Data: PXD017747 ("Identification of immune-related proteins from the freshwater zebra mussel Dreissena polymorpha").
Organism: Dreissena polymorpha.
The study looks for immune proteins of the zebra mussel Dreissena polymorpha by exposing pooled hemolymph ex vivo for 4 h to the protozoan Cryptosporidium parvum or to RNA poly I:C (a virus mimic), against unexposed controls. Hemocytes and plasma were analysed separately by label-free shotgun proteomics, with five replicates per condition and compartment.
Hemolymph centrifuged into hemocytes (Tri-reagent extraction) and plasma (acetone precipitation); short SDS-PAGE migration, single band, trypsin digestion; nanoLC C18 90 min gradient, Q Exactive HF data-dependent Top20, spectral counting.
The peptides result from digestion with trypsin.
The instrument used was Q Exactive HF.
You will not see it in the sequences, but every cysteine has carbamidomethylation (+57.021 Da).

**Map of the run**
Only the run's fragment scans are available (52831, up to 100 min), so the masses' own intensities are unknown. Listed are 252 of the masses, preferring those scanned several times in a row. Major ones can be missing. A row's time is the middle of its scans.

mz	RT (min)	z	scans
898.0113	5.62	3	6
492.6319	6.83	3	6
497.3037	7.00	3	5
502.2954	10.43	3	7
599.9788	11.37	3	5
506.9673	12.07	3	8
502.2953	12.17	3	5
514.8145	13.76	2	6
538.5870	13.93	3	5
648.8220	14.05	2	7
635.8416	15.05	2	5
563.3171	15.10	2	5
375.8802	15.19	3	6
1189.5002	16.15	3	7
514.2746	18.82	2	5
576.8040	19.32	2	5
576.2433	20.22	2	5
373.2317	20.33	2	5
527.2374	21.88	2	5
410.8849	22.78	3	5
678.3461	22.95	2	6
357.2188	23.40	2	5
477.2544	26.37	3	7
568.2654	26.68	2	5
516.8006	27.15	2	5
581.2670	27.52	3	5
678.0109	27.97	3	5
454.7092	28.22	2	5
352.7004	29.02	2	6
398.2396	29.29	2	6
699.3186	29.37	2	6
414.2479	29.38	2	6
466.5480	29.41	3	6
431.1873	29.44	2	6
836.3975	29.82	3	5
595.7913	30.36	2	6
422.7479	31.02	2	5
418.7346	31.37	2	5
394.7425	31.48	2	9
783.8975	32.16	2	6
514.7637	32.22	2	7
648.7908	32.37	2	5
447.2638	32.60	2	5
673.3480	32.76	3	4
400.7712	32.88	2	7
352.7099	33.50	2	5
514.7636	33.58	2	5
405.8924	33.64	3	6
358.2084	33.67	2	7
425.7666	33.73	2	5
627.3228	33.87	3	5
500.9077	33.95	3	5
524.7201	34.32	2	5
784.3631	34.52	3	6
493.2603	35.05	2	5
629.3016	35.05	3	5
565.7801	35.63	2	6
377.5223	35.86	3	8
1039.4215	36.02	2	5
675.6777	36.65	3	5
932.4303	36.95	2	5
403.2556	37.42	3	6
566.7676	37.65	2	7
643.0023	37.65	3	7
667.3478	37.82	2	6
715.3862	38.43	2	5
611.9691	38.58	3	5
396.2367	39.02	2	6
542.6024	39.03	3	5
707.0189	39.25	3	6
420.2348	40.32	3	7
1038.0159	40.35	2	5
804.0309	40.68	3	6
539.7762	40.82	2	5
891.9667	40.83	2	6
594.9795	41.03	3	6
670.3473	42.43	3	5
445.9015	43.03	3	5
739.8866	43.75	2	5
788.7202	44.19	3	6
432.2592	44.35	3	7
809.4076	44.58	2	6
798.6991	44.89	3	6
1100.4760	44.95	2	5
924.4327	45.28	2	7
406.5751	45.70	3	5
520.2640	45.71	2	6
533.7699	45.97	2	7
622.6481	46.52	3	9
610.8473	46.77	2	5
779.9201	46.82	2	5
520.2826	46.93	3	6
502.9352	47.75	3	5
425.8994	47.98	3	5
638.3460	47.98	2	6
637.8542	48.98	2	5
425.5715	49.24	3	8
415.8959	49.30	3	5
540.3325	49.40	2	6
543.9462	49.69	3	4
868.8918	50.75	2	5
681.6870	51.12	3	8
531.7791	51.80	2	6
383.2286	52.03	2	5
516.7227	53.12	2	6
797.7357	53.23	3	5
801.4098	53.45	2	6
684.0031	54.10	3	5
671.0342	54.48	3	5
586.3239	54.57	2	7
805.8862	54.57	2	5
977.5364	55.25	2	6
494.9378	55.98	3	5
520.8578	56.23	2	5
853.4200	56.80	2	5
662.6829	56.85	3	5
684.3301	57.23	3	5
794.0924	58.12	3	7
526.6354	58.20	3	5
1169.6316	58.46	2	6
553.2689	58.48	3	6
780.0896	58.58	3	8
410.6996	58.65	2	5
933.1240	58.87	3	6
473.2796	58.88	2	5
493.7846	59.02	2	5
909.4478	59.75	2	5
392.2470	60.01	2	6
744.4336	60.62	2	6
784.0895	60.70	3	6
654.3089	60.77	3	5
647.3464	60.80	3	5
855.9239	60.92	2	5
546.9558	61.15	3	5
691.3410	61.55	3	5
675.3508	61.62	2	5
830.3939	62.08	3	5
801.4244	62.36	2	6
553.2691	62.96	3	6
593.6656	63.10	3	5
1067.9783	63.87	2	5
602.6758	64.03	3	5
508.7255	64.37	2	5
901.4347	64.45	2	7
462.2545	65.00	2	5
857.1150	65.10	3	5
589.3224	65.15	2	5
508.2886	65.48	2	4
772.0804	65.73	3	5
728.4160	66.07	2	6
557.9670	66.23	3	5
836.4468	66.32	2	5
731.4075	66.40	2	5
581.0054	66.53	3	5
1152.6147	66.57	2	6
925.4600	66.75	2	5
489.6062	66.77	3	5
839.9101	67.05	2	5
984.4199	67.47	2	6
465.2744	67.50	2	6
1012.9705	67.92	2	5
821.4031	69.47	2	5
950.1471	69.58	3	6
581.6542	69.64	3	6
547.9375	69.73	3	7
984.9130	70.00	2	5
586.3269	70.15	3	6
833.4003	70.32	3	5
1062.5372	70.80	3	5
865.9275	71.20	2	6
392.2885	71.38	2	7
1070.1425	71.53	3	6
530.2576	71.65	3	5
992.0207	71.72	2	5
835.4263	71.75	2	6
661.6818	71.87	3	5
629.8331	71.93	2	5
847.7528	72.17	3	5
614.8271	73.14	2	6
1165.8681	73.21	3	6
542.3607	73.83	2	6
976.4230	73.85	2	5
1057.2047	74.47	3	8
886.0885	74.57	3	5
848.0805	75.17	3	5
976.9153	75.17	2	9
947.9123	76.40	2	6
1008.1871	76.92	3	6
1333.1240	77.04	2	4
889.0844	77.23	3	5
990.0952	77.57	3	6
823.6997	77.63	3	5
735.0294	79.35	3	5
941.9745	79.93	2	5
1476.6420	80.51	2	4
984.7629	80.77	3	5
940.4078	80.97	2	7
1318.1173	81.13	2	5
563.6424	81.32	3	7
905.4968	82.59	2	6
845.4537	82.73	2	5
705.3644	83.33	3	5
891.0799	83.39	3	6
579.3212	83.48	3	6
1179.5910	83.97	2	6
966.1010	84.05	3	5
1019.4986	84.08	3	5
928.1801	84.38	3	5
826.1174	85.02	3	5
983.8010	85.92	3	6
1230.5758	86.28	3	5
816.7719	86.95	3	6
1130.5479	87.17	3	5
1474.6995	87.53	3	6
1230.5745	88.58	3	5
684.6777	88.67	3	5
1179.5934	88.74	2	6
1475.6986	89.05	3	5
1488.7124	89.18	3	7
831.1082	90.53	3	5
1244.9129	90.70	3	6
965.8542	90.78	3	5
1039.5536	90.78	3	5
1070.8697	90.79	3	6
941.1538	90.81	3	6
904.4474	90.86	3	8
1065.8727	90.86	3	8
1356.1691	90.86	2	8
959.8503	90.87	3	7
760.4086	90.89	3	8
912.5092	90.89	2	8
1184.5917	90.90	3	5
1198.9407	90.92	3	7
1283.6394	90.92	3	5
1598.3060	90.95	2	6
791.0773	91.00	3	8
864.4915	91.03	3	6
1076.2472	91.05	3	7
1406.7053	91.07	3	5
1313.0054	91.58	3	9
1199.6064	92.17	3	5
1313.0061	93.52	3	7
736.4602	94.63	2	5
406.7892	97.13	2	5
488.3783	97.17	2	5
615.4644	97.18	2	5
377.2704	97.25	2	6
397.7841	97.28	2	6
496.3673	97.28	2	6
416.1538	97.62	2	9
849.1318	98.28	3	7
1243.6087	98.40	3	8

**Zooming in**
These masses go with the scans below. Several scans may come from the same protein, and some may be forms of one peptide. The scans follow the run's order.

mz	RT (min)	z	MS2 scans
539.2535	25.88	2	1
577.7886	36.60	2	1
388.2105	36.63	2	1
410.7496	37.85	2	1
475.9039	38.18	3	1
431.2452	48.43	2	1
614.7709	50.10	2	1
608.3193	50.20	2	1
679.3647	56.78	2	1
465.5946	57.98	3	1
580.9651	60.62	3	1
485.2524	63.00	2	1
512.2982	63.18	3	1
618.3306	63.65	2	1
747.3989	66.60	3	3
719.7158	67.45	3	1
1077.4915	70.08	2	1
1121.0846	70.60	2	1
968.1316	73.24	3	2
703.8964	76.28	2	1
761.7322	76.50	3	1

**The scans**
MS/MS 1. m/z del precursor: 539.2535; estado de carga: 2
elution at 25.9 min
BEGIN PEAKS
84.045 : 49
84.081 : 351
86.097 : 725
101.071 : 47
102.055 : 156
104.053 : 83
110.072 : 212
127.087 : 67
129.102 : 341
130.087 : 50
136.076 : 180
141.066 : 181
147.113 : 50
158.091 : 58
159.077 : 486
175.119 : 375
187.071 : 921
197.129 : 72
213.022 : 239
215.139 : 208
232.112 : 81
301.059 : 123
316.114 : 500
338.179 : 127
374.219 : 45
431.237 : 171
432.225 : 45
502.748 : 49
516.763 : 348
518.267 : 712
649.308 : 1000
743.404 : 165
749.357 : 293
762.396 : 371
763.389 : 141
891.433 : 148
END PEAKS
Peak labels:
m/z 175.119: y1 +R
m/z 374.219: y3 +AQ
m/z 431.237: y4 +G
m/z 518.267: y5 +S
m/z 649.308: y6 +M
m/z 762.396: y7 +I
m/z 891.433: y8 +E
m/z 187.071: b2 +GE
m/z 316.114: b3 +E
m/z 158.091: y1-NH3
m/z 159.077: a2
m/z 84.045: imm E-H2O
m/z 86.097: imm L/I
m/z 101.071: imm Q
m/z 102.055: imm E
m/z 104.053: imm M
Assignment: GEEIMSGAQR - 99%
From: Aspartate--tRNA ligase, cytoplasmic (DPMN_074193, A0A9D3YEV3)

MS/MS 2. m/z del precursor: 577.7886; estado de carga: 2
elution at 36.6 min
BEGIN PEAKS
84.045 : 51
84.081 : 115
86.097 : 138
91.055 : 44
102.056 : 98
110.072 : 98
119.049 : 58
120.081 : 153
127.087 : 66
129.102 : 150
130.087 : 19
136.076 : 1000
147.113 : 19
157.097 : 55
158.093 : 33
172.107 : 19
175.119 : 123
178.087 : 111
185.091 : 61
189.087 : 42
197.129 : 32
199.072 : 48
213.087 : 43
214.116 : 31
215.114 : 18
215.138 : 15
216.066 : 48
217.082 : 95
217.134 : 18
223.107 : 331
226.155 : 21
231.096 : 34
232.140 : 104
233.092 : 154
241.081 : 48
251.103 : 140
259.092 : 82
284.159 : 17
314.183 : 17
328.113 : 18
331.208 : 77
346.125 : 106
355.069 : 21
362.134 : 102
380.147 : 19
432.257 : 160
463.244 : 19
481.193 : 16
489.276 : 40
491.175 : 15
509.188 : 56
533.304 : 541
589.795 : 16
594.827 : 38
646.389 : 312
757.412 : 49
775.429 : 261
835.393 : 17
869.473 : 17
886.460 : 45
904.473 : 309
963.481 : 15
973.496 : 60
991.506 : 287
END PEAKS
Peak labels:
m/z 175.119: y1 +R
m/z 232.140: y2 +G
m/z 331.208: y3 +V
m/z 432.257: y4 +T
m/z 533.304: y5 +T
m/z 646.389: y6 +I
m/z 775.429: y7 +E
m/z 904.473: y8 +E
m/z 991.506: y9 +S
m/z 251.103: b2 +YS
m/z 380.147: b3 +E
m/z 509.188: b4 +E
m/z 158.093: y1-NH3
m/z 215.114: y2-NH3
m/z 314.183: y3-NH3
m/z 886.460: y8-H2O
m/z 973.496: y9-H2O
m/z 233.092: b2-H2O
m/z 362.134: b3-H2O
m/z 491.175: b4-H2O
m/z 223.107: a2
m/z 481.193: a4
m/z 129.102: internal VG-CO
m/z 157.097: internal VG
m/z 189.087: internal SE-CO
m/z 197.129: internal IT-H2O
m/z 199.072: internal SE-H2O
m/z 215.138: internal IT
m/z 217.082: internal SE
m/z 231.096: internal EE-CO
m/z 241.081: internal EE-H2O
m/z 259.092: internal EE
m/z 328.113: internal SEE-H2O
m/z 346.125: internal SEE
m/z 84.045: imm E-H2O
m/z 86.097: imm L/I
m/z 102.056: imm E
m/z 136.076: imm Y
Assignment: YSEEITTVGR - 99%
From: Aspartate--tRNA ligase, cytoplasmic (DPMN_074193, A0A9D3YEV3)

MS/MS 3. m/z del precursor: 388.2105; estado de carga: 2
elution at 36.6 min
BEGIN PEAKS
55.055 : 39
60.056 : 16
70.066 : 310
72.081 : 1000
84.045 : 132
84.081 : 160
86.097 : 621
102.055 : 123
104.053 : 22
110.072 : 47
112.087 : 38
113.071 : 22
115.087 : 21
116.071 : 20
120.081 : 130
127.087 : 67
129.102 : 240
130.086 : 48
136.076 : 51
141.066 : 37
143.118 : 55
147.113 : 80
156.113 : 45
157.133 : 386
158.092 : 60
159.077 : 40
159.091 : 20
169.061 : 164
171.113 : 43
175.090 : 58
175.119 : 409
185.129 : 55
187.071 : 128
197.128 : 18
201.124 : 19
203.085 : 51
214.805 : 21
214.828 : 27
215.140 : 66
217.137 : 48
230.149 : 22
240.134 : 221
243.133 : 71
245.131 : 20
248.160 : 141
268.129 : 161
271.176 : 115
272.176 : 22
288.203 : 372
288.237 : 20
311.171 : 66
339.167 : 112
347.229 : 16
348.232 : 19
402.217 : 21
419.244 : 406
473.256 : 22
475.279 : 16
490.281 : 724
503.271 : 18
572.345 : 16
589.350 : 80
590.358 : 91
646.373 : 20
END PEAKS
Peak labels:
m/z 175.119: y1 +R
m/z 288.203: y2 +L
m/z 419.244: y3 +M
m/z 490.281: y4 +A
m/z 589.350: y5 +V
m/z 646.373: y6 +G
m/z 187.071: b2 +EG
m/z 158.092: y1-NH3
m/z 271.176: y2-NH3
m/z 402.217: y3-NH3
m/z 473.256: y4-NH3
m/z 169.061: b2-H2O
m/z 268.129: b3-H2O
m/z 339.167: b4-H2O
m/z 102.055: a1
m/z 159.077: a2
m/z 143.118: internal VA-CO
m/z 171.113: internal VA
m/z 175.090: internal AM-CO
m/z 203.085: internal AM
m/z 217.137: internal ML-CO
m/z 245.131: internal ML
m/z 72.081: imm V
m/z 84.045: imm E-H2O
m/z 86.097: imm L/I
m/z 104.053: imm M
m/z 112.087: imm R-NH3
Assignment: EGVAMLR - 98%
From: Aspartate--tRNA ligase, cytoplasmic (DPMN_074193, A0A9D3YEV3)

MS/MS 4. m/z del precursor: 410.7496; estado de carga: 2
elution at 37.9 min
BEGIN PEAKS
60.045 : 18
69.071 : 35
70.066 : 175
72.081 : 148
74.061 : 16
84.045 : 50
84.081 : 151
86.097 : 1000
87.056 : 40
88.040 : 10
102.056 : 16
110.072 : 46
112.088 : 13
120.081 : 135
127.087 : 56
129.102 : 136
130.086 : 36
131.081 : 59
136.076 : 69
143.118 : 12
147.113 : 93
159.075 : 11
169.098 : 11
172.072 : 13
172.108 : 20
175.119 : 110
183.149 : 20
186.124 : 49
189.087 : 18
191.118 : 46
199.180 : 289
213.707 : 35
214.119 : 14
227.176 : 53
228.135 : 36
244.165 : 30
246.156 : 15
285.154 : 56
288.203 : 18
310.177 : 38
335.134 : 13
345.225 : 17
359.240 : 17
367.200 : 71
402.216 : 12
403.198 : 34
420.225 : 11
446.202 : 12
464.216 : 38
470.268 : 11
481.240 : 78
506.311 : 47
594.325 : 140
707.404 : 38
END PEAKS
Peak labels:
m/z 147.113: y1 +K
m/z 310.177: y2 +Y
m/z 367.200: y3 +G
m/z 481.240: y4 +N
m/z 594.325: y5 +I
m/z 707.404: y6 +I
m/z 227.176: b2 +II
m/z 129.102: y1-H2O
m/z 130.086: y1-NH3
m/z 464.216: y4-NH3
m/z 199.180: a2
m/z 172.072: internal NG
m/z 228.135: internal IN
m/z 285.154: internal ING
m/z 335.134: internal NGY
m/z 84.081: imm K-NH3
m/z 86.097: imm L/I
m/z 87.056: imm N
m/z 136.076: imm Y
Assignment: IIINGYK - 99%
From: Obg-like ATPase 1 (DPMN_128752, A0A9D4H1F8)

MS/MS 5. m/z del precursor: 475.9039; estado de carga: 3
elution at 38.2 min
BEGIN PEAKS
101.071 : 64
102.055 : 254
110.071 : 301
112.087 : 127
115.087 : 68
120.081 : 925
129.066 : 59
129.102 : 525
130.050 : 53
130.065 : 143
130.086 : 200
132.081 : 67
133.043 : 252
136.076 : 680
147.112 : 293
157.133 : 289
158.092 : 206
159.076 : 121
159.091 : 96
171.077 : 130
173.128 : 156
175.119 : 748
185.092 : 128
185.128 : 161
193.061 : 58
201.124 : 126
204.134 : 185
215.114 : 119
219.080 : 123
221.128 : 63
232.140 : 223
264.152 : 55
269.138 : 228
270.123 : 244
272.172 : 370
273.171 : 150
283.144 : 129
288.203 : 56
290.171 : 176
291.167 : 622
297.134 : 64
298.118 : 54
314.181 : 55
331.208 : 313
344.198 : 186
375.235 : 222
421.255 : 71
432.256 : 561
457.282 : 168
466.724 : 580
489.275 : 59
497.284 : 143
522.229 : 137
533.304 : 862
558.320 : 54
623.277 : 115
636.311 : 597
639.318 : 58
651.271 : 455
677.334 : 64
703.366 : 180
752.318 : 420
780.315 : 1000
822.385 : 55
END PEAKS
Against scan 2, the neutral mass is about 271.13 Da heavier. The peaks in common include scan 2's y1, y2, y3, y4 and y5. Moved by the same mass: scan 2's b2 to 522.229 (b4 here), b3 to 651.271 (b5 here), b4 to 780.315 (b6 here).
Peak labels:
m/z 175.119: y1 +R
m/z 232.140: y2 +G
m/z 331.208: y3 +V
m/z 432.256: y4 +T
m/z 533.304: y5 +T
m/z 522.229: b4
m/z 651.271: b5 +E
m/z 780.315: b6 +E
m/z 158.092: y1-NH3
m/z 215.114: y2-NH3
m/z 314.181: y3-NH3
m/z 623.277: a5
m/z 752.318: a6
m/z 102.055: imm E
m/z 112.087: imm R-NH3
m/z 136.076: imm Y
Assignment: DRYSEEITTVGR - 99%
From: Aspartate--tRNA ligase, cytoplasmic (DPMN_074193, A0A9D3YEV3)

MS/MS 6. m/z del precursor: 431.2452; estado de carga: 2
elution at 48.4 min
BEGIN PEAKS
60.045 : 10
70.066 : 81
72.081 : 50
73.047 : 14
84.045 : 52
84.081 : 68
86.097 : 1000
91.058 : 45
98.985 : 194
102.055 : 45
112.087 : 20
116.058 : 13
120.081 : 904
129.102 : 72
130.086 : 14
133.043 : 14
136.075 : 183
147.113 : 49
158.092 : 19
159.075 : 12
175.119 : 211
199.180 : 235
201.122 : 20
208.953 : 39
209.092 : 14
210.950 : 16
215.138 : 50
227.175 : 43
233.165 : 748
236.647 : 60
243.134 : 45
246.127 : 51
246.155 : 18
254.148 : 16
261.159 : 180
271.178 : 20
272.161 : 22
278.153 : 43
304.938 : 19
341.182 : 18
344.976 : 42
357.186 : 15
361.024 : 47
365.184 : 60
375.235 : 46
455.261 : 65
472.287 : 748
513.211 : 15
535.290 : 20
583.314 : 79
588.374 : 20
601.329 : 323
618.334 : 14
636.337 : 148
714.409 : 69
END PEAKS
Peak labels:
m/z 175.119: y1 +R
m/z 375.235: y3 +SL
m/z 472.287: y4 +P
m/z 236.647: y4^2+
m/z 601.329: y5 +E
m/z 714.409: y6 +L
m/z 261.159: b2 +FL
m/z 158.092: y1-NH3
m/z 271.178: y2-NH3
m/z 455.261: y4-NH3
m/z 583.314: y5-H2O
m/z 233.165: a2
m/z 201.122: internal SL
m/z 215.138: internal LE-CO
m/z 243.134: internal LE
m/z 60.045: imm S
m/z 70.066: imm P
m/z 84.045: imm E-H2O
m/z 86.097: imm L/I
m/z 102.055: imm E
m/z 112.087: imm R-NH3
m/z 120.081: imm F
Assignment: FLEPSLR - 95%
From: Aspartate--tRNA ligase, cytoplasmic (DPMN_074193, A0A9D3YEV3)

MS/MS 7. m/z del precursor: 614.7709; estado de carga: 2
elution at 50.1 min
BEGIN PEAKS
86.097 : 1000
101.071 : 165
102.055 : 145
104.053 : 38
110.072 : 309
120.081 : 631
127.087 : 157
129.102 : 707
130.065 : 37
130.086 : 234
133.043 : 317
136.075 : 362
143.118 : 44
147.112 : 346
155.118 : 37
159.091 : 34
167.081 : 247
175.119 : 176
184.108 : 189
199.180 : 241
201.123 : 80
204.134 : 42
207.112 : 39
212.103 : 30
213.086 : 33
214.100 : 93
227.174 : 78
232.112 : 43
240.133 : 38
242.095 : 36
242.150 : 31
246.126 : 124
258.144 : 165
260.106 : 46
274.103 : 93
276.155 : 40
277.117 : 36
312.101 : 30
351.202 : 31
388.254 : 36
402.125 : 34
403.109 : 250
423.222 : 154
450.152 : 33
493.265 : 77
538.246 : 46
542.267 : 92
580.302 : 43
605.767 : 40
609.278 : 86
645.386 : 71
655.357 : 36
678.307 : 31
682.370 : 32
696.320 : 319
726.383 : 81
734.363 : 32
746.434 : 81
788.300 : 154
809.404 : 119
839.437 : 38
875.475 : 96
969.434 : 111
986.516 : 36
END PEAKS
Peak labels:
m/z 147.112: y1 +K
m/z 276.155: y2 +E
m/z 423.222: y3 +F
m/z 538.246: y4 +D
m/z 609.278: y5 +A
m/z 696.320: y6 +S
m/z 809.404: y7 +I
m/z 969.434: y8 +C
m/z 260.106: b2 +QM
m/z 129.102: y1-H2O
m/z 130.086: y1-NH3
m/z 258.144: y2-H2O
m/z 678.307: y6-H2O
m/z 242.095: b2-H2O
m/z 402.125: b3-H2O
m/z 403.109: b3-NH3
m/z 788.300: b7-H2O
m/z 101.071: a1
m/z 232.112: a2
m/z 605.767: parent-H2O^2+
m/z 201.123: internal IS
m/z 274.103: internal SAD
m/z 277.117: internal FE
m/z 86.097: imm L/I
m/z 102.055: imm E
m/z 104.053: imm M
m/z 120.081: imm F
m/z 133.043: imm C(cam)
Assignment: QMCISADFEK - 99%
From: Aspartate--tRNA ligase, cytoplasmic (DPMN_074193, A0A9D3YEV3)

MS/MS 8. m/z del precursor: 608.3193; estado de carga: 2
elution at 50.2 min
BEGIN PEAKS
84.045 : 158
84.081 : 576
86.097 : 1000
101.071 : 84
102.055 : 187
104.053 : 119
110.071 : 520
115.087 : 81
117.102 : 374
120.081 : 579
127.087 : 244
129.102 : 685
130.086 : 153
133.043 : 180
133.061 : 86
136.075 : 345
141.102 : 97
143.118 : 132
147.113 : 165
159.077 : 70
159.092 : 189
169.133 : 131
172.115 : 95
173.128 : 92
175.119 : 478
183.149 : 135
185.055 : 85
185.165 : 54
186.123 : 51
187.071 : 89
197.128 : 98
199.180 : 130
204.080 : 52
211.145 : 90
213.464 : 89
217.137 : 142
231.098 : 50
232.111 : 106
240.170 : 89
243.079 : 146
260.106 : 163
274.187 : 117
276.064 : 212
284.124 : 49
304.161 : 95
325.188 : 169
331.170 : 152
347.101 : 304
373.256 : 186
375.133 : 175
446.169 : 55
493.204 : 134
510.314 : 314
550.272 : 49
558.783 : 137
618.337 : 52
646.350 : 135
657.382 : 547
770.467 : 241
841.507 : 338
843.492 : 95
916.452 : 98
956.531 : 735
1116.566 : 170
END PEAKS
Peak labels:
m/z 175.119: y1 +R
m/z 274.187: y2 +V
m/z 373.256: y3 +V
m/z 510.314: y4 +H
m/z 657.382: y5 +F
m/z 770.467: y6 +L
m/z 841.507: y7 +A
m/z 956.531: y8 +D
m/z 1116.566: y9 +C
m/z 558.783: y9^2+
m/z 260.106: b2 +VC
m/z 375.133: b3 +D
m/z 446.169: b4 +A
m/z 550.272: y9-NH3^2+
m/z 232.111: a2
m/z 159.077: internal DA-CO
m/z 187.071: internal DA
m/z 276.064: internal CD
m/z 347.101: internal CDA
m/z 86.097: imm L/I
m/z 110.071: imm H
m/z 120.081: imm F
m/z 133.043: imm C(cam)
Assignment: VCDALFHVVR - 99%
From: Obg-like ATPase 1 (DPMN_128752, A0A9D4H1F8)

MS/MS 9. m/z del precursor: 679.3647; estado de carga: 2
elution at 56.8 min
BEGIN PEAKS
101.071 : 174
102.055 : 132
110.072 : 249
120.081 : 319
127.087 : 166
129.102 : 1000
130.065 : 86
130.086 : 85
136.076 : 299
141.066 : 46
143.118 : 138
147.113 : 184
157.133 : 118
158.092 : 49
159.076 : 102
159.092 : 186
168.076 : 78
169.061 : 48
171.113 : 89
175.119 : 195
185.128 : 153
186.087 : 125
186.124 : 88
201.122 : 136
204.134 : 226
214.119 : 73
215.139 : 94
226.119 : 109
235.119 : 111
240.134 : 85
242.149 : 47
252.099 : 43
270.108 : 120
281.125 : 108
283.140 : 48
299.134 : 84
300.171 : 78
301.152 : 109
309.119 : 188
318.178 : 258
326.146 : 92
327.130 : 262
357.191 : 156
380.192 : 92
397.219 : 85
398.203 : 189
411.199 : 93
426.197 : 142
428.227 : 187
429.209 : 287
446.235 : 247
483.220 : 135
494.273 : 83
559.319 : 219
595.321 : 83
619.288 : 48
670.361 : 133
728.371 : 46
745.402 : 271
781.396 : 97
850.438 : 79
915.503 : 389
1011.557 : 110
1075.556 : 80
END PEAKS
Peak labels:
m/z 147.113: y1 +K
m/z 204.134: y2 +G
m/z 318.178: y3 +N
m/z 446.235: y4 +Q
m/z 559.319: y5 +I
m/z 745.402: y6 +W
m/z 915.503: y8 +GL
m/z 186.087: b2 +QG
m/z 129.102: y1-H2O
m/z 130.086: y1-NH3
m/z 186.124: y2-H2O
m/z 301.152: y3-NH3
m/z 428.227: y4-H2O
m/z 429.209: y4-NH3
m/z 728.371: y6-NH3
m/z 168.076: b2-H2O
m/z 169.061: b2-NH3
m/z 270.108: b3-NH3
m/z 326.146: b4-H2O
m/z 327.130: b4-NH3
m/z 426.197: b5-NH3
m/z 483.220: b6-NH3
m/z 595.321: b7-H2O
m/z 781.396: b8-H2O
m/z 101.071: a1
m/z 158.092: a2
m/z 670.361: parent-H2O^2+
m/z 141.066: internal GT-H2O
m/z 143.118: internal GL-CO
m/z 159.076: internal GT
m/z 171.113: internal GL
m/z 214.119: internal GVG
m/z 242.149: internal IQ
m/z 300.171: internal LW
m/z 357.191: internal GLW
m/z 159.092: imm W
Assignment: QGTGVGLWIQNGK - 99%
From: Uncharacterized protein (DPMN_165469, A0A9D4EVD6)

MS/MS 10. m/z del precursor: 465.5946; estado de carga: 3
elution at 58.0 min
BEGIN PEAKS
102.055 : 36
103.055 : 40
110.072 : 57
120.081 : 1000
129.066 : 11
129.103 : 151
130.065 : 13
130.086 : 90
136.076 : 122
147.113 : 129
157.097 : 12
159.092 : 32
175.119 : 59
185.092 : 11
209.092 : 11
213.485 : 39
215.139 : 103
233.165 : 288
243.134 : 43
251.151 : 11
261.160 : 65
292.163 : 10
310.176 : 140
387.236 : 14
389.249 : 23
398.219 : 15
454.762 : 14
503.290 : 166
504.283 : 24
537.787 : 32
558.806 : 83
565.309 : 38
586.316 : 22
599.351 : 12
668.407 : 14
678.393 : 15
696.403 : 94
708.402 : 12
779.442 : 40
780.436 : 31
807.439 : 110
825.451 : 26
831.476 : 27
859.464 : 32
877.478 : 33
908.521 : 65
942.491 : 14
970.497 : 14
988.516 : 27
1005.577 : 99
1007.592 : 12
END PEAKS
Compared with scan 6, this peptide measures about 533.29 Da heavier. The peaks in common include that scan's b2. Shifted by that mass, divided by the ion's charge: scan 6's y1 to 708.402 (y5 here), y3 to 908.521 (y7 here), y4 to 1005.577 (y8 here), y4^2+ to 503.290 (y8^2+ here).
Peak labels:
m/z 147.113: y1 +K
m/z 310.176: y2 +Y
m/z 708.402: y5 +RLE
m/z 908.521: y7 +SL
m/z 454.762: y7^2+
m/z 1005.577: y8 +P
m/z 503.290: y8^2+
m/z 261.160: b2 +FL
m/z 129.103: y1-H2O
m/z 130.086: y1-NH3
m/z 292.163: y2-H2O
m/z 558.806: y9-H2O^2+
m/z 233.165: a2
m/z 157.097: internal PS-CO
m/z 185.092: internal PS
m/z 215.139: internal LE-CO
m/z 243.134: internal LE
m/z 696.403: internal PSLRLE
m/z 102.055: imm E
m/z 120.081: imm F
m/z 136.076: imm Y
Assignment: FLEPSLRLEYK - 99%
From: Aspartate--tRNA ligase, cytoplasmic (DPMN_074193, A0A9D3YEV3)

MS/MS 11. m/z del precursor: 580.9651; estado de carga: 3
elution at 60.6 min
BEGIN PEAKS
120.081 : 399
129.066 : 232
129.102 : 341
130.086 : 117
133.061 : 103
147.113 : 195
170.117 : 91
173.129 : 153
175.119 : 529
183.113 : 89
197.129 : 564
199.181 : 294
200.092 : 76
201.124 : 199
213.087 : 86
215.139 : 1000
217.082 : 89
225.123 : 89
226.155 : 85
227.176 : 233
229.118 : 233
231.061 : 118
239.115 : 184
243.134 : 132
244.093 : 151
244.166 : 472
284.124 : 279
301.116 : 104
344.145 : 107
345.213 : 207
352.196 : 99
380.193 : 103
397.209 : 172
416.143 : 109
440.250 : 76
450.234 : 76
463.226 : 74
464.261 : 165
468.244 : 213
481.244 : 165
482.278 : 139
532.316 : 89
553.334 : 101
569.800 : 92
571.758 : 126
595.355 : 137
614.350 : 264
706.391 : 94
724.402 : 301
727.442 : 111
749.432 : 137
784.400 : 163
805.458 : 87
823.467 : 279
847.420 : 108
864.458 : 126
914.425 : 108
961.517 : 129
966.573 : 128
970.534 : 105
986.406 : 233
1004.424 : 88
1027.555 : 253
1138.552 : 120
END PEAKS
Peak labels:
m/z 147.113: y1 +K
m/z 244.166: y2 +P
m/z 345.213: y3 +T
m/z 595.355: y5 +IH
m/z 724.402: y6 +E
m/z 823.467: y7 +V
m/z 970.534: y8 +F
m/z 1027.555: y9 +G
m/z 243.134: b2 +EI
m/z 129.102: y1-H2O
m/z 130.086: y1-NH3
m/z 226.155: y2-H2O
m/z 464.261: y4-H2O
m/z 706.391: y6-H2O
m/z 805.458: y7-H2O
m/z 569.800: y10-NH3^2+
m/z 225.123: b2-H2O
m/z 215.139: a2
m/z 301.116: internal DQG
m/z 344.145: internal LDD
m/z 352.196: internal IHT
m/z 380.193: internal EIH
m/z 416.143: internal DDQG
m/z 481.244: internal EIHT
m/z 120.081: imm F
Assignment: EILDDQGFVEIHTPK - 99%
From: Aspartate--tRNA ligase, cytoplasmic (DPMN_074193, A0A9D3YEV3)

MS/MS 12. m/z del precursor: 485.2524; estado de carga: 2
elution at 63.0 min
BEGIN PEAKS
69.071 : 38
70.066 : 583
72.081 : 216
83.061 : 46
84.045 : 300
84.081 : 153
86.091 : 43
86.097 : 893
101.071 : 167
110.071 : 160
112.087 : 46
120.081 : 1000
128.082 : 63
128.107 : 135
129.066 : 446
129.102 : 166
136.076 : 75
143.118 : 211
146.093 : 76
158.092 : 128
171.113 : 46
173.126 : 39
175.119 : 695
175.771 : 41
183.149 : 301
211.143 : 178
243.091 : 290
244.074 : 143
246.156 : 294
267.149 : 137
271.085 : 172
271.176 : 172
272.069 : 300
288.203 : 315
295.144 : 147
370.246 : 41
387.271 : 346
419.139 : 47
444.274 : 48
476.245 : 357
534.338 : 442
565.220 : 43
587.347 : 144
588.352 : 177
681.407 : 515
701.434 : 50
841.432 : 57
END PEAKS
Peak labels:
m/z 175.119: y1 +R
m/z 288.203: y2 +L
m/z 387.271: y3 +V
m/z 534.338: y4 +F
m/z 681.407: y5 +F
m/z 841.432: y6 +C
m/z 158.092: y1-NH3
m/z 271.176: y2-NH3
m/z 370.246: y3-NH3
m/z 271.085: b2-H2O
m/z 272.069: b2-NH3
m/z 419.139: b3-NH3
m/z 565.220: b4-H2O
m/z 101.071: a1
m/z 476.245: parent-H2O^2+
m/z 267.149: internal FF-CO
m/z 295.144: internal FF
m/z 72.081: imm V
m/z 84.045: imm Q-NH3
m/z 86.097: imm L/I
m/z 112.087: imm R-NH3
m/z 120.081: imm F
Assignment: QCFFVLR - 99%
From: Aspartate--tRNA ligase, cytoplasmic (DPMN_074193, A0A9D3YEV3)

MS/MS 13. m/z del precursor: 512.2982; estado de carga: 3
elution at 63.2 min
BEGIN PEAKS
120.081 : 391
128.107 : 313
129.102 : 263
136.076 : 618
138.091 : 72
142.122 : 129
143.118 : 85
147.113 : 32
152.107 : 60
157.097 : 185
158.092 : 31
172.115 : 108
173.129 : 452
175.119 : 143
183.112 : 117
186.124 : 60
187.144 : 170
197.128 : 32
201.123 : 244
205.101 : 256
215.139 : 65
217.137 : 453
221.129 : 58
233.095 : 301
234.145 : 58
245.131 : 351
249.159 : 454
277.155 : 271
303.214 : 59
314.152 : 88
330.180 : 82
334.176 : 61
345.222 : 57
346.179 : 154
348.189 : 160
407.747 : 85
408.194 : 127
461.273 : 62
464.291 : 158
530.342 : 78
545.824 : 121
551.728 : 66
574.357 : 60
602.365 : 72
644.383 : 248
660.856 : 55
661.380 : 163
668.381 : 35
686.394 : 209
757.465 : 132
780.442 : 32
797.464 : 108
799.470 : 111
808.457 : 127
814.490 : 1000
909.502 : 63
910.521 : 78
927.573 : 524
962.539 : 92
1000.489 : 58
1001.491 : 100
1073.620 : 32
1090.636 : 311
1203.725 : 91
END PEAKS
Peak labels:
m/z 147.113: y1 +K
m/z 303.214: y2 +R
m/z 530.342: y4 +NI
m/z 644.383: y5 +N
m/z 757.465: y6 +L
m/z 814.490: y7 +G
m/z 407.747: y7^2+
m/z 927.573: y8 +L
m/z 464.291: y8^2+
m/z 1090.636: y9 +Y
m/z 545.824: y9^2+
m/z 1203.725: y10 +L
m/z 602.365: y10^2+
m/z 201.123: b2 +VT
m/z 129.102: y1-H2O
m/z 797.464: y7-NH3
m/z 183.112: b2-H2O
m/z 314.152: b3-H2O
m/z 173.129: a2
m/z 205.101: internal TM-CO
m/z 217.137: internal ML-CO
m/z 233.095: internal TM
m/z 245.131: internal ML
m/z 249.159: internal LY-CO
m/z 277.155: internal LY
m/z 334.176: internal YLG
m/z 346.179: internal TML
m/z 408.194: internal MLY
m/z 136.076: imm Y
Assignment: VTMLYLGLNNIRK - 99%
From: Aspartate--tRNA ligase, cytoplasmic (DPMN_074193, A0A9D3YEV3)

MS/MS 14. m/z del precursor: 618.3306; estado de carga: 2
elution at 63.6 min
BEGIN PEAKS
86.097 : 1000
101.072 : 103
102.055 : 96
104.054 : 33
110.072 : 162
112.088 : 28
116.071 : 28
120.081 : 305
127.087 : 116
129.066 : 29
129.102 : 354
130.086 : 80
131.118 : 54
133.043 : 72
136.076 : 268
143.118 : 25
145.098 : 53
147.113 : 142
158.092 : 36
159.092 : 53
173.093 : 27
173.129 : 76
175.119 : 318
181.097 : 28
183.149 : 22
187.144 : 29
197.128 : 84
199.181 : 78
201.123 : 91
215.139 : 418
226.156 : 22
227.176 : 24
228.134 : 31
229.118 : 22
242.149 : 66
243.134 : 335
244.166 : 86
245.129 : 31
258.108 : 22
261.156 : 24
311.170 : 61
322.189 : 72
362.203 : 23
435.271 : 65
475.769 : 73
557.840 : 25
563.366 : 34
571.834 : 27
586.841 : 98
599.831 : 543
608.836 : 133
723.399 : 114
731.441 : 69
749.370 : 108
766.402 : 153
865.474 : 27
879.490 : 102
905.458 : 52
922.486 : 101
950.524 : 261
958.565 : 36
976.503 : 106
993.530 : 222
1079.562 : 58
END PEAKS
Peak labels: no assignments
Assignment: unidentified

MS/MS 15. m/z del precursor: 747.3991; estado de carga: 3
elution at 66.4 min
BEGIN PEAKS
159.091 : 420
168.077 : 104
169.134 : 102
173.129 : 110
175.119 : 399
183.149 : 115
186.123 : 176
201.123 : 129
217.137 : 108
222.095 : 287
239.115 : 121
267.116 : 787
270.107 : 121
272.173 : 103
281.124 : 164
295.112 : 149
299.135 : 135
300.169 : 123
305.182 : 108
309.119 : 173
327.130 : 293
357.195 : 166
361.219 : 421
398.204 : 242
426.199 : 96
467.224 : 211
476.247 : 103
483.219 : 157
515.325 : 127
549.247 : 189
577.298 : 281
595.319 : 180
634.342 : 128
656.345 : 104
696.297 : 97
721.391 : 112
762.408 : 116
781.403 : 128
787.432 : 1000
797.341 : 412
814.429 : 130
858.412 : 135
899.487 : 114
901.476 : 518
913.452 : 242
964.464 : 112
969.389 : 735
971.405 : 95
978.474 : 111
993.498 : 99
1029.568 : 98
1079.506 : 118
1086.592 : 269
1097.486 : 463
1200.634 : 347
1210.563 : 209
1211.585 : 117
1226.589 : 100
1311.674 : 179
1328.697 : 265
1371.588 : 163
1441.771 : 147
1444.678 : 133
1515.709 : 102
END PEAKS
Compared with scan 9, the neutral mass is about 882.46 Da heavier. Shifted by that mass: scan 9's y1 to 1029.568 (y9 here), y2 to 1086.592 (y10 here), y3 to 1200.634 (y11 here), y4 to 1328.697 (y12 here), y5 to 1441.771 (y13 here).
Peak labels:
m/z 175.119: y1 +R
m/z 361.219: y3 +SV
m/z 476.247: y4 +D
m/z 577.298: y5 +T
m/z 787.432: y7 +PL
m/z 901.476: y8 +N
m/z 1029.568: y9 +K
m/z 1086.592: y10 +G
m/z 1200.634: y11 +N
m/z 1328.697: y12 +Q
m/z 1441.771: y13 +I
m/z 721.391: y13^2+
m/z 814.429: y14^2+ +W
m/z 899.487: y16^2+ +GL
m/z 1311.674: y12-NH3
m/z 168.077: b2-H2O
m/z 270.107: b3-NH3
m/z 327.130: b4-NH3
m/z 426.199: b5-NH3
m/z 483.219: b6-NH3
m/z 595.319: b7-H2O
m/z 781.403: b8-H2O
m/z 186.123: internal GK
m/z 300.169: internal LW
m/z 357.195: internal GLW
m/z 159.091: imm W
Assignment: QGTGVGLWIQNGKNPLTDSVR - 99%
From: Uncharacterized protein (DPMN_165469, A0A9D4EVD6)

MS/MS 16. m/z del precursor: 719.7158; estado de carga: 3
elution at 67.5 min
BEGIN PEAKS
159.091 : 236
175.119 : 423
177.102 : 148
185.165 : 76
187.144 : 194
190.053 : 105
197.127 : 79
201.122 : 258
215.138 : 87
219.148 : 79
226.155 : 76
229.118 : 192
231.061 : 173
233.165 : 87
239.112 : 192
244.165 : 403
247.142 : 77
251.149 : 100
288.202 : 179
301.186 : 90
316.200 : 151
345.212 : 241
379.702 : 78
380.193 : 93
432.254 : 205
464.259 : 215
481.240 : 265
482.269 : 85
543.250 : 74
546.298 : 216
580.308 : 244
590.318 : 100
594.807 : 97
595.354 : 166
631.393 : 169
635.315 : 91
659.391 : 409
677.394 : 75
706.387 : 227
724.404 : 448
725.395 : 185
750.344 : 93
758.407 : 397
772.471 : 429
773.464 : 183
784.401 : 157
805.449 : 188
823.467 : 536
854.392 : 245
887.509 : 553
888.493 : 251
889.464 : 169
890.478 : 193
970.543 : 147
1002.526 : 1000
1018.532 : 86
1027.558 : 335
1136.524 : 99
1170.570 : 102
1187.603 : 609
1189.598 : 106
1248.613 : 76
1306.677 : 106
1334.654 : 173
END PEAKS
Compared with scan 11, the neutral mass is about 416.25 Da heavier. The peaks in common include that scan's y2, y3, y5, y6, y7, y8 and y9. Moved by the same mass: scan 11's b2 to 659.391 (b5 here).
Peak labels:
m/z 244.165: y2 +PK
m/z 345.212: y3 +T
m/z 482.269: y4 +H
m/z 595.354: y5 +I
m/z 724.404: y6 +E
m/z 823.467: y7 +V
m/z 970.543: y8 +F
m/z 1027.558: y9 +G
m/z 546.298: b4
m/z 659.391: b5 +I
m/z 772.471: b6 +L
m/z 887.509: b7 +D
m/z 1002.526: b8 +D
m/z 1187.603: b10 +QG
m/z 1334.654: b11 +F
m/z 226.155: y2-H2O
m/z 464.259: y4-H2O
m/z 706.387: y6-H2O
m/z 805.449: y7-H2O
m/z 1170.570: b10-NH3
m/z 233.165: a2
m/z 631.393: a5
m/z 1306.677: a11
m/z 201.122: internal LD-CO
m/z 219.148: internal FV-CO
m/z 229.118: internal LD
m/z 231.061: internal DD
m/z 239.112: internal HT
m/z 247.142: internal FV
m/z 251.149: internal IH
m/z 380.193: internal EIH
m/z 481.240: internal EIHT
Assignment: LFREILDDQGFVEIHTPK - 99%
From: Aspartate--tRNA ligase, cytoplasmic (DPMN_074193, A0A9D3YEV3)

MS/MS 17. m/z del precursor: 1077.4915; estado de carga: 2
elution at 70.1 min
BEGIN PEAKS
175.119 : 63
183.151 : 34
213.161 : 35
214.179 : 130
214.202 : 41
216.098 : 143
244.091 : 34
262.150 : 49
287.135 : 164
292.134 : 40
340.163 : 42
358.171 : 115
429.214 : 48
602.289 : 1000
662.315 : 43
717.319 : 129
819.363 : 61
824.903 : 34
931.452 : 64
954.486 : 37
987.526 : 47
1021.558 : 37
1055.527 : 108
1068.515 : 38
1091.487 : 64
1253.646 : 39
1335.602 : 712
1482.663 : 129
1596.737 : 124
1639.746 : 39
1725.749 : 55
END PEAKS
Peak labels:
m/z 175.119: y1 +R
m/z 262.150: y2 +S
m/z 602.289: y5 +PNE
m/z 717.319: y6 +D
m/z 931.452: y8 +TI
m/z 1091.487: y9 +C
m/z 1335.602: y11 +PF
m/z 1482.663: y12 +F
m/z 1596.737: y13 +N
m/z 1725.749: y14 +E
m/z 216.098: b2 +SQ
m/z 287.135: b3 +A
m/z 358.171: b4 +A
m/z 429.214: b5 +A
m/z 819.363: b8 +ENF
m/z 340.163: b4-H2O
m/z 244.091: internal EN
Assignment: SQAAAENFPFCTIDPNESR - 90%
From: Obg-like ATPase 1 (DPMN_128752, A0A9D4H1F8)

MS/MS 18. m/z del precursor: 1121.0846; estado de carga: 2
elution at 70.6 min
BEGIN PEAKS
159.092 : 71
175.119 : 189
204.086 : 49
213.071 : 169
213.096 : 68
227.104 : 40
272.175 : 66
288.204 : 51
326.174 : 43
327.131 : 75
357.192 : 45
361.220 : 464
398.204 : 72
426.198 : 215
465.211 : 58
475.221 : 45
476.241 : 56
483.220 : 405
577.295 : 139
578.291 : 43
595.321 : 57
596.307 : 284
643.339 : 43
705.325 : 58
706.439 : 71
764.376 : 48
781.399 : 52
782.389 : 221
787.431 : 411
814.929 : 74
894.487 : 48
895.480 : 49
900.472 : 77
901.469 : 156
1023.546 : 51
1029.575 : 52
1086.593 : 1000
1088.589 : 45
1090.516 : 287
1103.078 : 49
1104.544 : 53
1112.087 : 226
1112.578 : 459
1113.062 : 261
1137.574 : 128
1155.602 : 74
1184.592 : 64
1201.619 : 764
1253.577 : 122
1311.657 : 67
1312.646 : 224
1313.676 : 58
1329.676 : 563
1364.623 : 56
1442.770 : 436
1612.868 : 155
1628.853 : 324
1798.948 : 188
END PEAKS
Relative to scan 15, this peptide measures about 0.98 Da heavier. The peaks in common include that scan's y1, y3, y5, y7, y8, y9 and y10. Shifted by that mass, divided by the ion's charge: that scan's y11 to 1201.619, y12 to 1329.676, y13 to 1442.770, y14^2+ to 814.929.
Peak labels:
m/z 175.119: y1 +R
m/z 361.220: y3 +SV
m/z 577.295: y5 +TD
m/z 787.431: y7 +PL
m/z 901.469: y8 +N
m/z 1029.575: y9 +K
m/z 1086.593: y10 +G
m/z 1201.619: y11 +N[Deamidated]
m/z 1329.676: y12 +Q
m/z 1442.770: y13 +I
m/z 1628.853: y14 +W
m/z 814.929: y14^2+
m/z 1798.948: y16 +GL
m/z 1184.592: y11-NH3
m/z 1311.657: y12-H2O
m/z 1312.646: y12-NH3
m/z 327.131: b4-NH3
m/z 426.198: b5-NH3
m/z 483.220: b6-NH3
m/z 595.321: b7-H2O
m/z 596.307: b7-NH3
m/z 781.399: b8-H2O
m/z 782.389: b8-NH3
m/z 894.487: b9-H2O
m/z 1137.574: b11-H2O
m/z 1112.087: parent-H2O^2+
m/z 1112.578: parent-NH3^2+
m/z 357.192: internal GLW
m/z 159.092: imm W
Assignment: QGTGVGLWIQN[Deamidated]GKNPLTDSVR - 99%
From: Uncharacterized protein (DPMN_165469, A0A9D4EVD6)

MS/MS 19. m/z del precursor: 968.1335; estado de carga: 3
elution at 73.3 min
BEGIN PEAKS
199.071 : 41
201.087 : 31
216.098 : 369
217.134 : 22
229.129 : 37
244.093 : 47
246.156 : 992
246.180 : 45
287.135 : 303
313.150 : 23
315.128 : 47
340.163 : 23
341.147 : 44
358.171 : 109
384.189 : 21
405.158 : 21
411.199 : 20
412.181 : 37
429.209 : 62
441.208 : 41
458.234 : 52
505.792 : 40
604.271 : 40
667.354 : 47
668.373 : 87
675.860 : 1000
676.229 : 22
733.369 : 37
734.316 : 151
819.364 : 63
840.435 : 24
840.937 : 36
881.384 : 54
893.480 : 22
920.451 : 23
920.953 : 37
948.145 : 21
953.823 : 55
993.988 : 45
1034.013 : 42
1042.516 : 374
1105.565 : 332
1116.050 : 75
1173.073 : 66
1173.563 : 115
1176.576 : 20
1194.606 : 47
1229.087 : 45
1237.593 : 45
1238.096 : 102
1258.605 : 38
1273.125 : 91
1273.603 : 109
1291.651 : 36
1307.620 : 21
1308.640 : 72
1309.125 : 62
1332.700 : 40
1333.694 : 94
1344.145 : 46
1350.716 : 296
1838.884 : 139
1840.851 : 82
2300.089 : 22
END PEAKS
Compared with scan 17, this peptide measures about 748.41 Da heavier. The peaks in common include scan 17's b2, b3, b4, b5 and b8. Moved by the same mass: that scan's y5 to 1350.716 (y12 here).
Peak labels:
m/z 246.156: y2 +AR
m/z 458.234: y4 +PD
m/z 668.373: y6 +PI
m/z 505.792: y9^2+ +SRV
m/z 1350.716: y12 +PNE
m/z 675.860: y12^2+
m/z 733.369: y13^2+ +D
m/z 840.435: y15^2+ +TI
m/z 920.451: y16^2+ +C
m/z 993.988: y17^2+ +F
m/z 1042.516: y18^2+ +P
m/z 1116.050: y19^2+ +F
m/z 1173.073: y20^2+ +N
m/z 1237.593: y21^2+ +E
m/z 1308.640: y23^2+ +AA
m/z 1344.145: y24^2+ +A
m/z 216.098: b2 +SQ
m/z 287.135: b3 +A
m/z 358.171: b4 +A
m/z 429.209: b5 +A
m/z 819.364: b8 +ENF
m/z 229.129: y2-NH3
m/z 441.208: y4-NH3
m/z 1332.700: y12-H2O
m/z 1333.694: y12-NH3
m/z 667.354: y12-NH3^2+
m/z 1229.087: y21-NH3^2+
m/z 199.071: b2-NH3
m/z 340.163: b4-H2O
m/z 341.147: b4-NH3
m/z 411.199: b5-H2O
m/z 412.181: b5-NH3
m/z 201.087: internal AE
m/z 244.093: internal EN
m/z 315.128: internal AEN
m/z 405.158: internal PFC
m/z 734.316: internal PFCTID
m/z 840.937: y15^2+ M+1
m/z 920.953: y16^2+ M+1
m/z 1238.096: y21^2+ M+1
Assignment: SQAAAENFPFCTIDPNESRVPIPDAR - 99%
From: Obg-like ATPase 1 (DPMN_128752, A0A9D4H1F8)

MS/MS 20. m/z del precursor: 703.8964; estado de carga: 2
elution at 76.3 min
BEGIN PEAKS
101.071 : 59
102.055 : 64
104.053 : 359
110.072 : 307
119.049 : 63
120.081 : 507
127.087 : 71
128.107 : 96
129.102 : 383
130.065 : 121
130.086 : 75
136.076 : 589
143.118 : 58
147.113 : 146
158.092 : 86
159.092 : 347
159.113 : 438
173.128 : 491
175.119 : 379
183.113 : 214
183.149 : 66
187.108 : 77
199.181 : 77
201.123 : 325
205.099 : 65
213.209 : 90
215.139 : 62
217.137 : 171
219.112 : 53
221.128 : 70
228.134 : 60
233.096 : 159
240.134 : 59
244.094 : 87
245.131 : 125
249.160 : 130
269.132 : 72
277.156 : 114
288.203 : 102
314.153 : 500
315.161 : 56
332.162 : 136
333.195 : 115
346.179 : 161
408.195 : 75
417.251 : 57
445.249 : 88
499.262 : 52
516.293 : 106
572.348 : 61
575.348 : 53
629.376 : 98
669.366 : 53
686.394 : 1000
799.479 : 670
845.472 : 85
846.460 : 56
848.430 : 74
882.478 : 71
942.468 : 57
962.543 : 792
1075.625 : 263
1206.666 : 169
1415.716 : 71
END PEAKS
Relative to scan 13, the neutral mass is about 128.09 Da lighter. Recurring here: that scan's b2. Moved by the same mass: that scan's y2 to 175.119 (y1 here), y5 to 516.293 (y4 here), y6 to 629.376 (y5 here), y7 to 686.394 (y6 here), y8 to 799.479 (y7 here).
Peak labels:
m/z 175.119: y1 +R
m/z 288.203: y2 +I
m/z 516.293: y4 +NN
m/z 629.376: y5 +L
m/z 686.394: y6 +G
m/z 799.479: y7 +L
m/z 962.543: y8 +Y
m/z 1075.625: y9 +L
m/z 1206.666: y10 +M
m/z 201.123: b2 +VT
m/z 332.162: b3 +M
m/z 445.249: b4 +L
m/z 158.092: y1-NH3
m/z 499.262: y4-NH3
m/z 669.366: y6-NH3
m/z 183.113: b2-H2O
m/z 314.153: b3-H2O
m/z 173.128: a2
m/z 417.251: a4
m/z 205.099: internal TM-CO
m/z 217.137: internal ML-CO
m/z 228.134: internal LN
m/z 233.096: internal TM
m/z 245.131: internal ML
m/z 249.160: internal LY-CO
m/z 277.156: internal LY
m/z 346.179: internal TML
m/z 408.195: internal MLY
m/z 104.053: imm M
m/z 136.076: imm Y
Assignment: VTMLYLGLNNIR - 99%
From: Aspartate--tRNA ligase, cytoplasmic (DPMN_074193, A0A9D3YEV3)

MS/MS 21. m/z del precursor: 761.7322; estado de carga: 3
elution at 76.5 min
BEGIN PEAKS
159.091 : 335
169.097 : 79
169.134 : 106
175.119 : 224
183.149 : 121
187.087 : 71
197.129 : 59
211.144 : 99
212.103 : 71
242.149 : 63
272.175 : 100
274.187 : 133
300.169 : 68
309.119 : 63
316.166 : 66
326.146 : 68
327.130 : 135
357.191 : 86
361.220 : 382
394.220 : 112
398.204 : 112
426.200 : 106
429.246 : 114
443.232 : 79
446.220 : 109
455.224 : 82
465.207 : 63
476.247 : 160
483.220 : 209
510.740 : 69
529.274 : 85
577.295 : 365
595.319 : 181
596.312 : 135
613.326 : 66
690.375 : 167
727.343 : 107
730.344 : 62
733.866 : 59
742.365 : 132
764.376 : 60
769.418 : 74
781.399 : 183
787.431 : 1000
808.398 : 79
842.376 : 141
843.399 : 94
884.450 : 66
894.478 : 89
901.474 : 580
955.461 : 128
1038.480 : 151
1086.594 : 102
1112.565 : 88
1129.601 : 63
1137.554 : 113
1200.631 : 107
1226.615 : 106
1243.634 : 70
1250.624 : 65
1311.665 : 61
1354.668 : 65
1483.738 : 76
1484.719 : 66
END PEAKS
Against scan 15, the neutral mass is about 43.00 Da heavier. The peaks in common include scan 15's y1, y3, y4, y5, y7 and y8. Shifted by that mass: that scan's y10 to 1129.601, y11 to 1243.634.
Peak labels:
m/z 175.119: y1 +R
m/z 274.187: y2 +V
m/z 361.220: y3 +S
m/z 476.247: y4 +D
m/z 577.295: y5 +T
m/z 690.375: y6 +L
m/z 787.431: y7 +P
m/z 394.220: y7^2+
m/z 901.474: y8 +N
m/z 1129.601: y10 +GK[Carbamyl]
m/z 1243.634: y11 +N
m/z 443.232: b5
m/z 613.326: b7 +GL
m/z 769.418: y7-H2O
m/z 884.450: y8-NH3
m/z 1112.565: y10-NH3
m/z 1226.615: y11-NH3
m/z 1354.668: y12-NH3
m/z 326.146: b4-H2O
m/z 327.130: b4-NH3
m/z 426.200: b5-NH3
m/z 483.220: b6-NH3
m/z 595.319: b7-H2O
m/z 596.312: b7-NH3
m/z 781.399: b8-H2O
m/z 894.478: b9-H2O
m/z 1137.554: b11-NH3
m/z 183.149: internal PL-CO
m/z 211.144: internal PL
m/z 212.103: internal NP
m/z 242.149: internal IQ
m/z 272.175: internal LW-CO
m/z 300.169: internal LW
m/z 357.191: internal GLW
m/z 159.091: imm W
Assignment: QGTGVGLWIQNGK[Carbamyl]NPLTDSVR - 90%
From: Uncharacterized protein (DPMN_165469, A0A9D4EVD6)

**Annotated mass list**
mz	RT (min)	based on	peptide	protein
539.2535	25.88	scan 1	GEEIMSGAQR	Aspartate--tRNA ligase, cytoplasmic (A0A9D3YEV3)
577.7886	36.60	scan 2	YSEEITTVGR	Aspartate--tRNA ligase, cytoplasmic (A0A9D3YEV3)
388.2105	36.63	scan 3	EGVAMLR	Aspartate--tRNA ligase, cytoplasmic (A0A9D3YEV3)
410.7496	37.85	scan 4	IIINGYK	Obg-like ATPase 1 (A0A9D4H1F8)
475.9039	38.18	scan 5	DRYSEEITTVGR	Aspartate--tRNA ligase, cytoplasmic (A0A9D3YEV3)
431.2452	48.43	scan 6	FLEPSLR	Aspartate--tRNA ligase, cytoplasmic (A0A9D3YEV3)
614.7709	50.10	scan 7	QMCISADFEK	Aspartate--tRNA ligase, cytoplasmic (A0A9D3YEV3)
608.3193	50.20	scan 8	VCDALFHVVR	Obg-like ATPase 1 (A0A9D4H1F8)
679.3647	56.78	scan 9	QGTGVGLWIQNGK	Uncharacterized protein (A0A9D4EVD6)
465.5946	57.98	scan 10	FLEPSLRLEYK	Aspartate--tRNA ligase, cytoplasmic (A0A9D3YEV3)
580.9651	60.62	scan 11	EILDDQGFVEIHTPK	Aspartate--tRNA ligase, cytoplasmic (A0A9D3YEV3)
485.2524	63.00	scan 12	QCFFVLR	Aspartate--tRNA ligase, cytoplasmic (A0A9D3YEV3)
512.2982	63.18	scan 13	VTMLYLGLNNIRK	Aspartate--tRNA ligase, cytoplasmic (A0A9D3YEV3)
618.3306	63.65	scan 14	unknown	-
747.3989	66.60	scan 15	QGTGVGLWIQNGKNPLTDSVR	Uncharacterized protein (A0A9D4EVD6)
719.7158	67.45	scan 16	LFREILDDQGFVEIHTPK	Aspartate--tRNA ligase, cytoplasmic (A0A9D3YEV3)
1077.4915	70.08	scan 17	SQAAAENFPFCTIDPNESR	Obg-like ATPase 1 (A0A9D4H1F8)
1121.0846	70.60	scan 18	QGTGVGLWIQN[Deamidated]GKNPLTDSVR	Uncharacterized protein (A0A9D4EVD6)
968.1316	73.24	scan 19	SQAAAENFPFCTIDPNESRVPIPDAR	Obg-like ATPase 1 (A0A9D4H1F8)
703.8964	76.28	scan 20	VTMLYLGLNNIR	Aspartate--tRNA ligase, cytoplasmic (A0A9D3YEV3)
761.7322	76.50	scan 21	QGTGVGLWIQNGK[Carbamyl]NPLTDSVR	Uncharacterized protein (A0A9D4EVD6)

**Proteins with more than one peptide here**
- Scans 1, 2, 3, 5, 6, 7, 10, 11, 12, 13, 16 and 20: 12 peptides of Aspartate--tRNA ligase, cytoplasmic (DPMN_074193, A0A9D3YEV3). These scans cover residues 102-108, 230-247, 280-289, 344-355, 364-381, 447-456 and 501-513 of its 526 residues.
- Scans 4, 8, 17 and 19: 4 peptides of Obg-like ATPase 1 (DPMN_128752, A0A9D4H1F8). These scans cover residues 45-70, 116-125 and 294-300 of its 398 residues.
- Scans 9, 15, 18 and 21: 2 peptides of Uncharacterized protein (DPMN_165469, A0A9D4EVD6). These scans cover residues 162-182 of its 291 residues.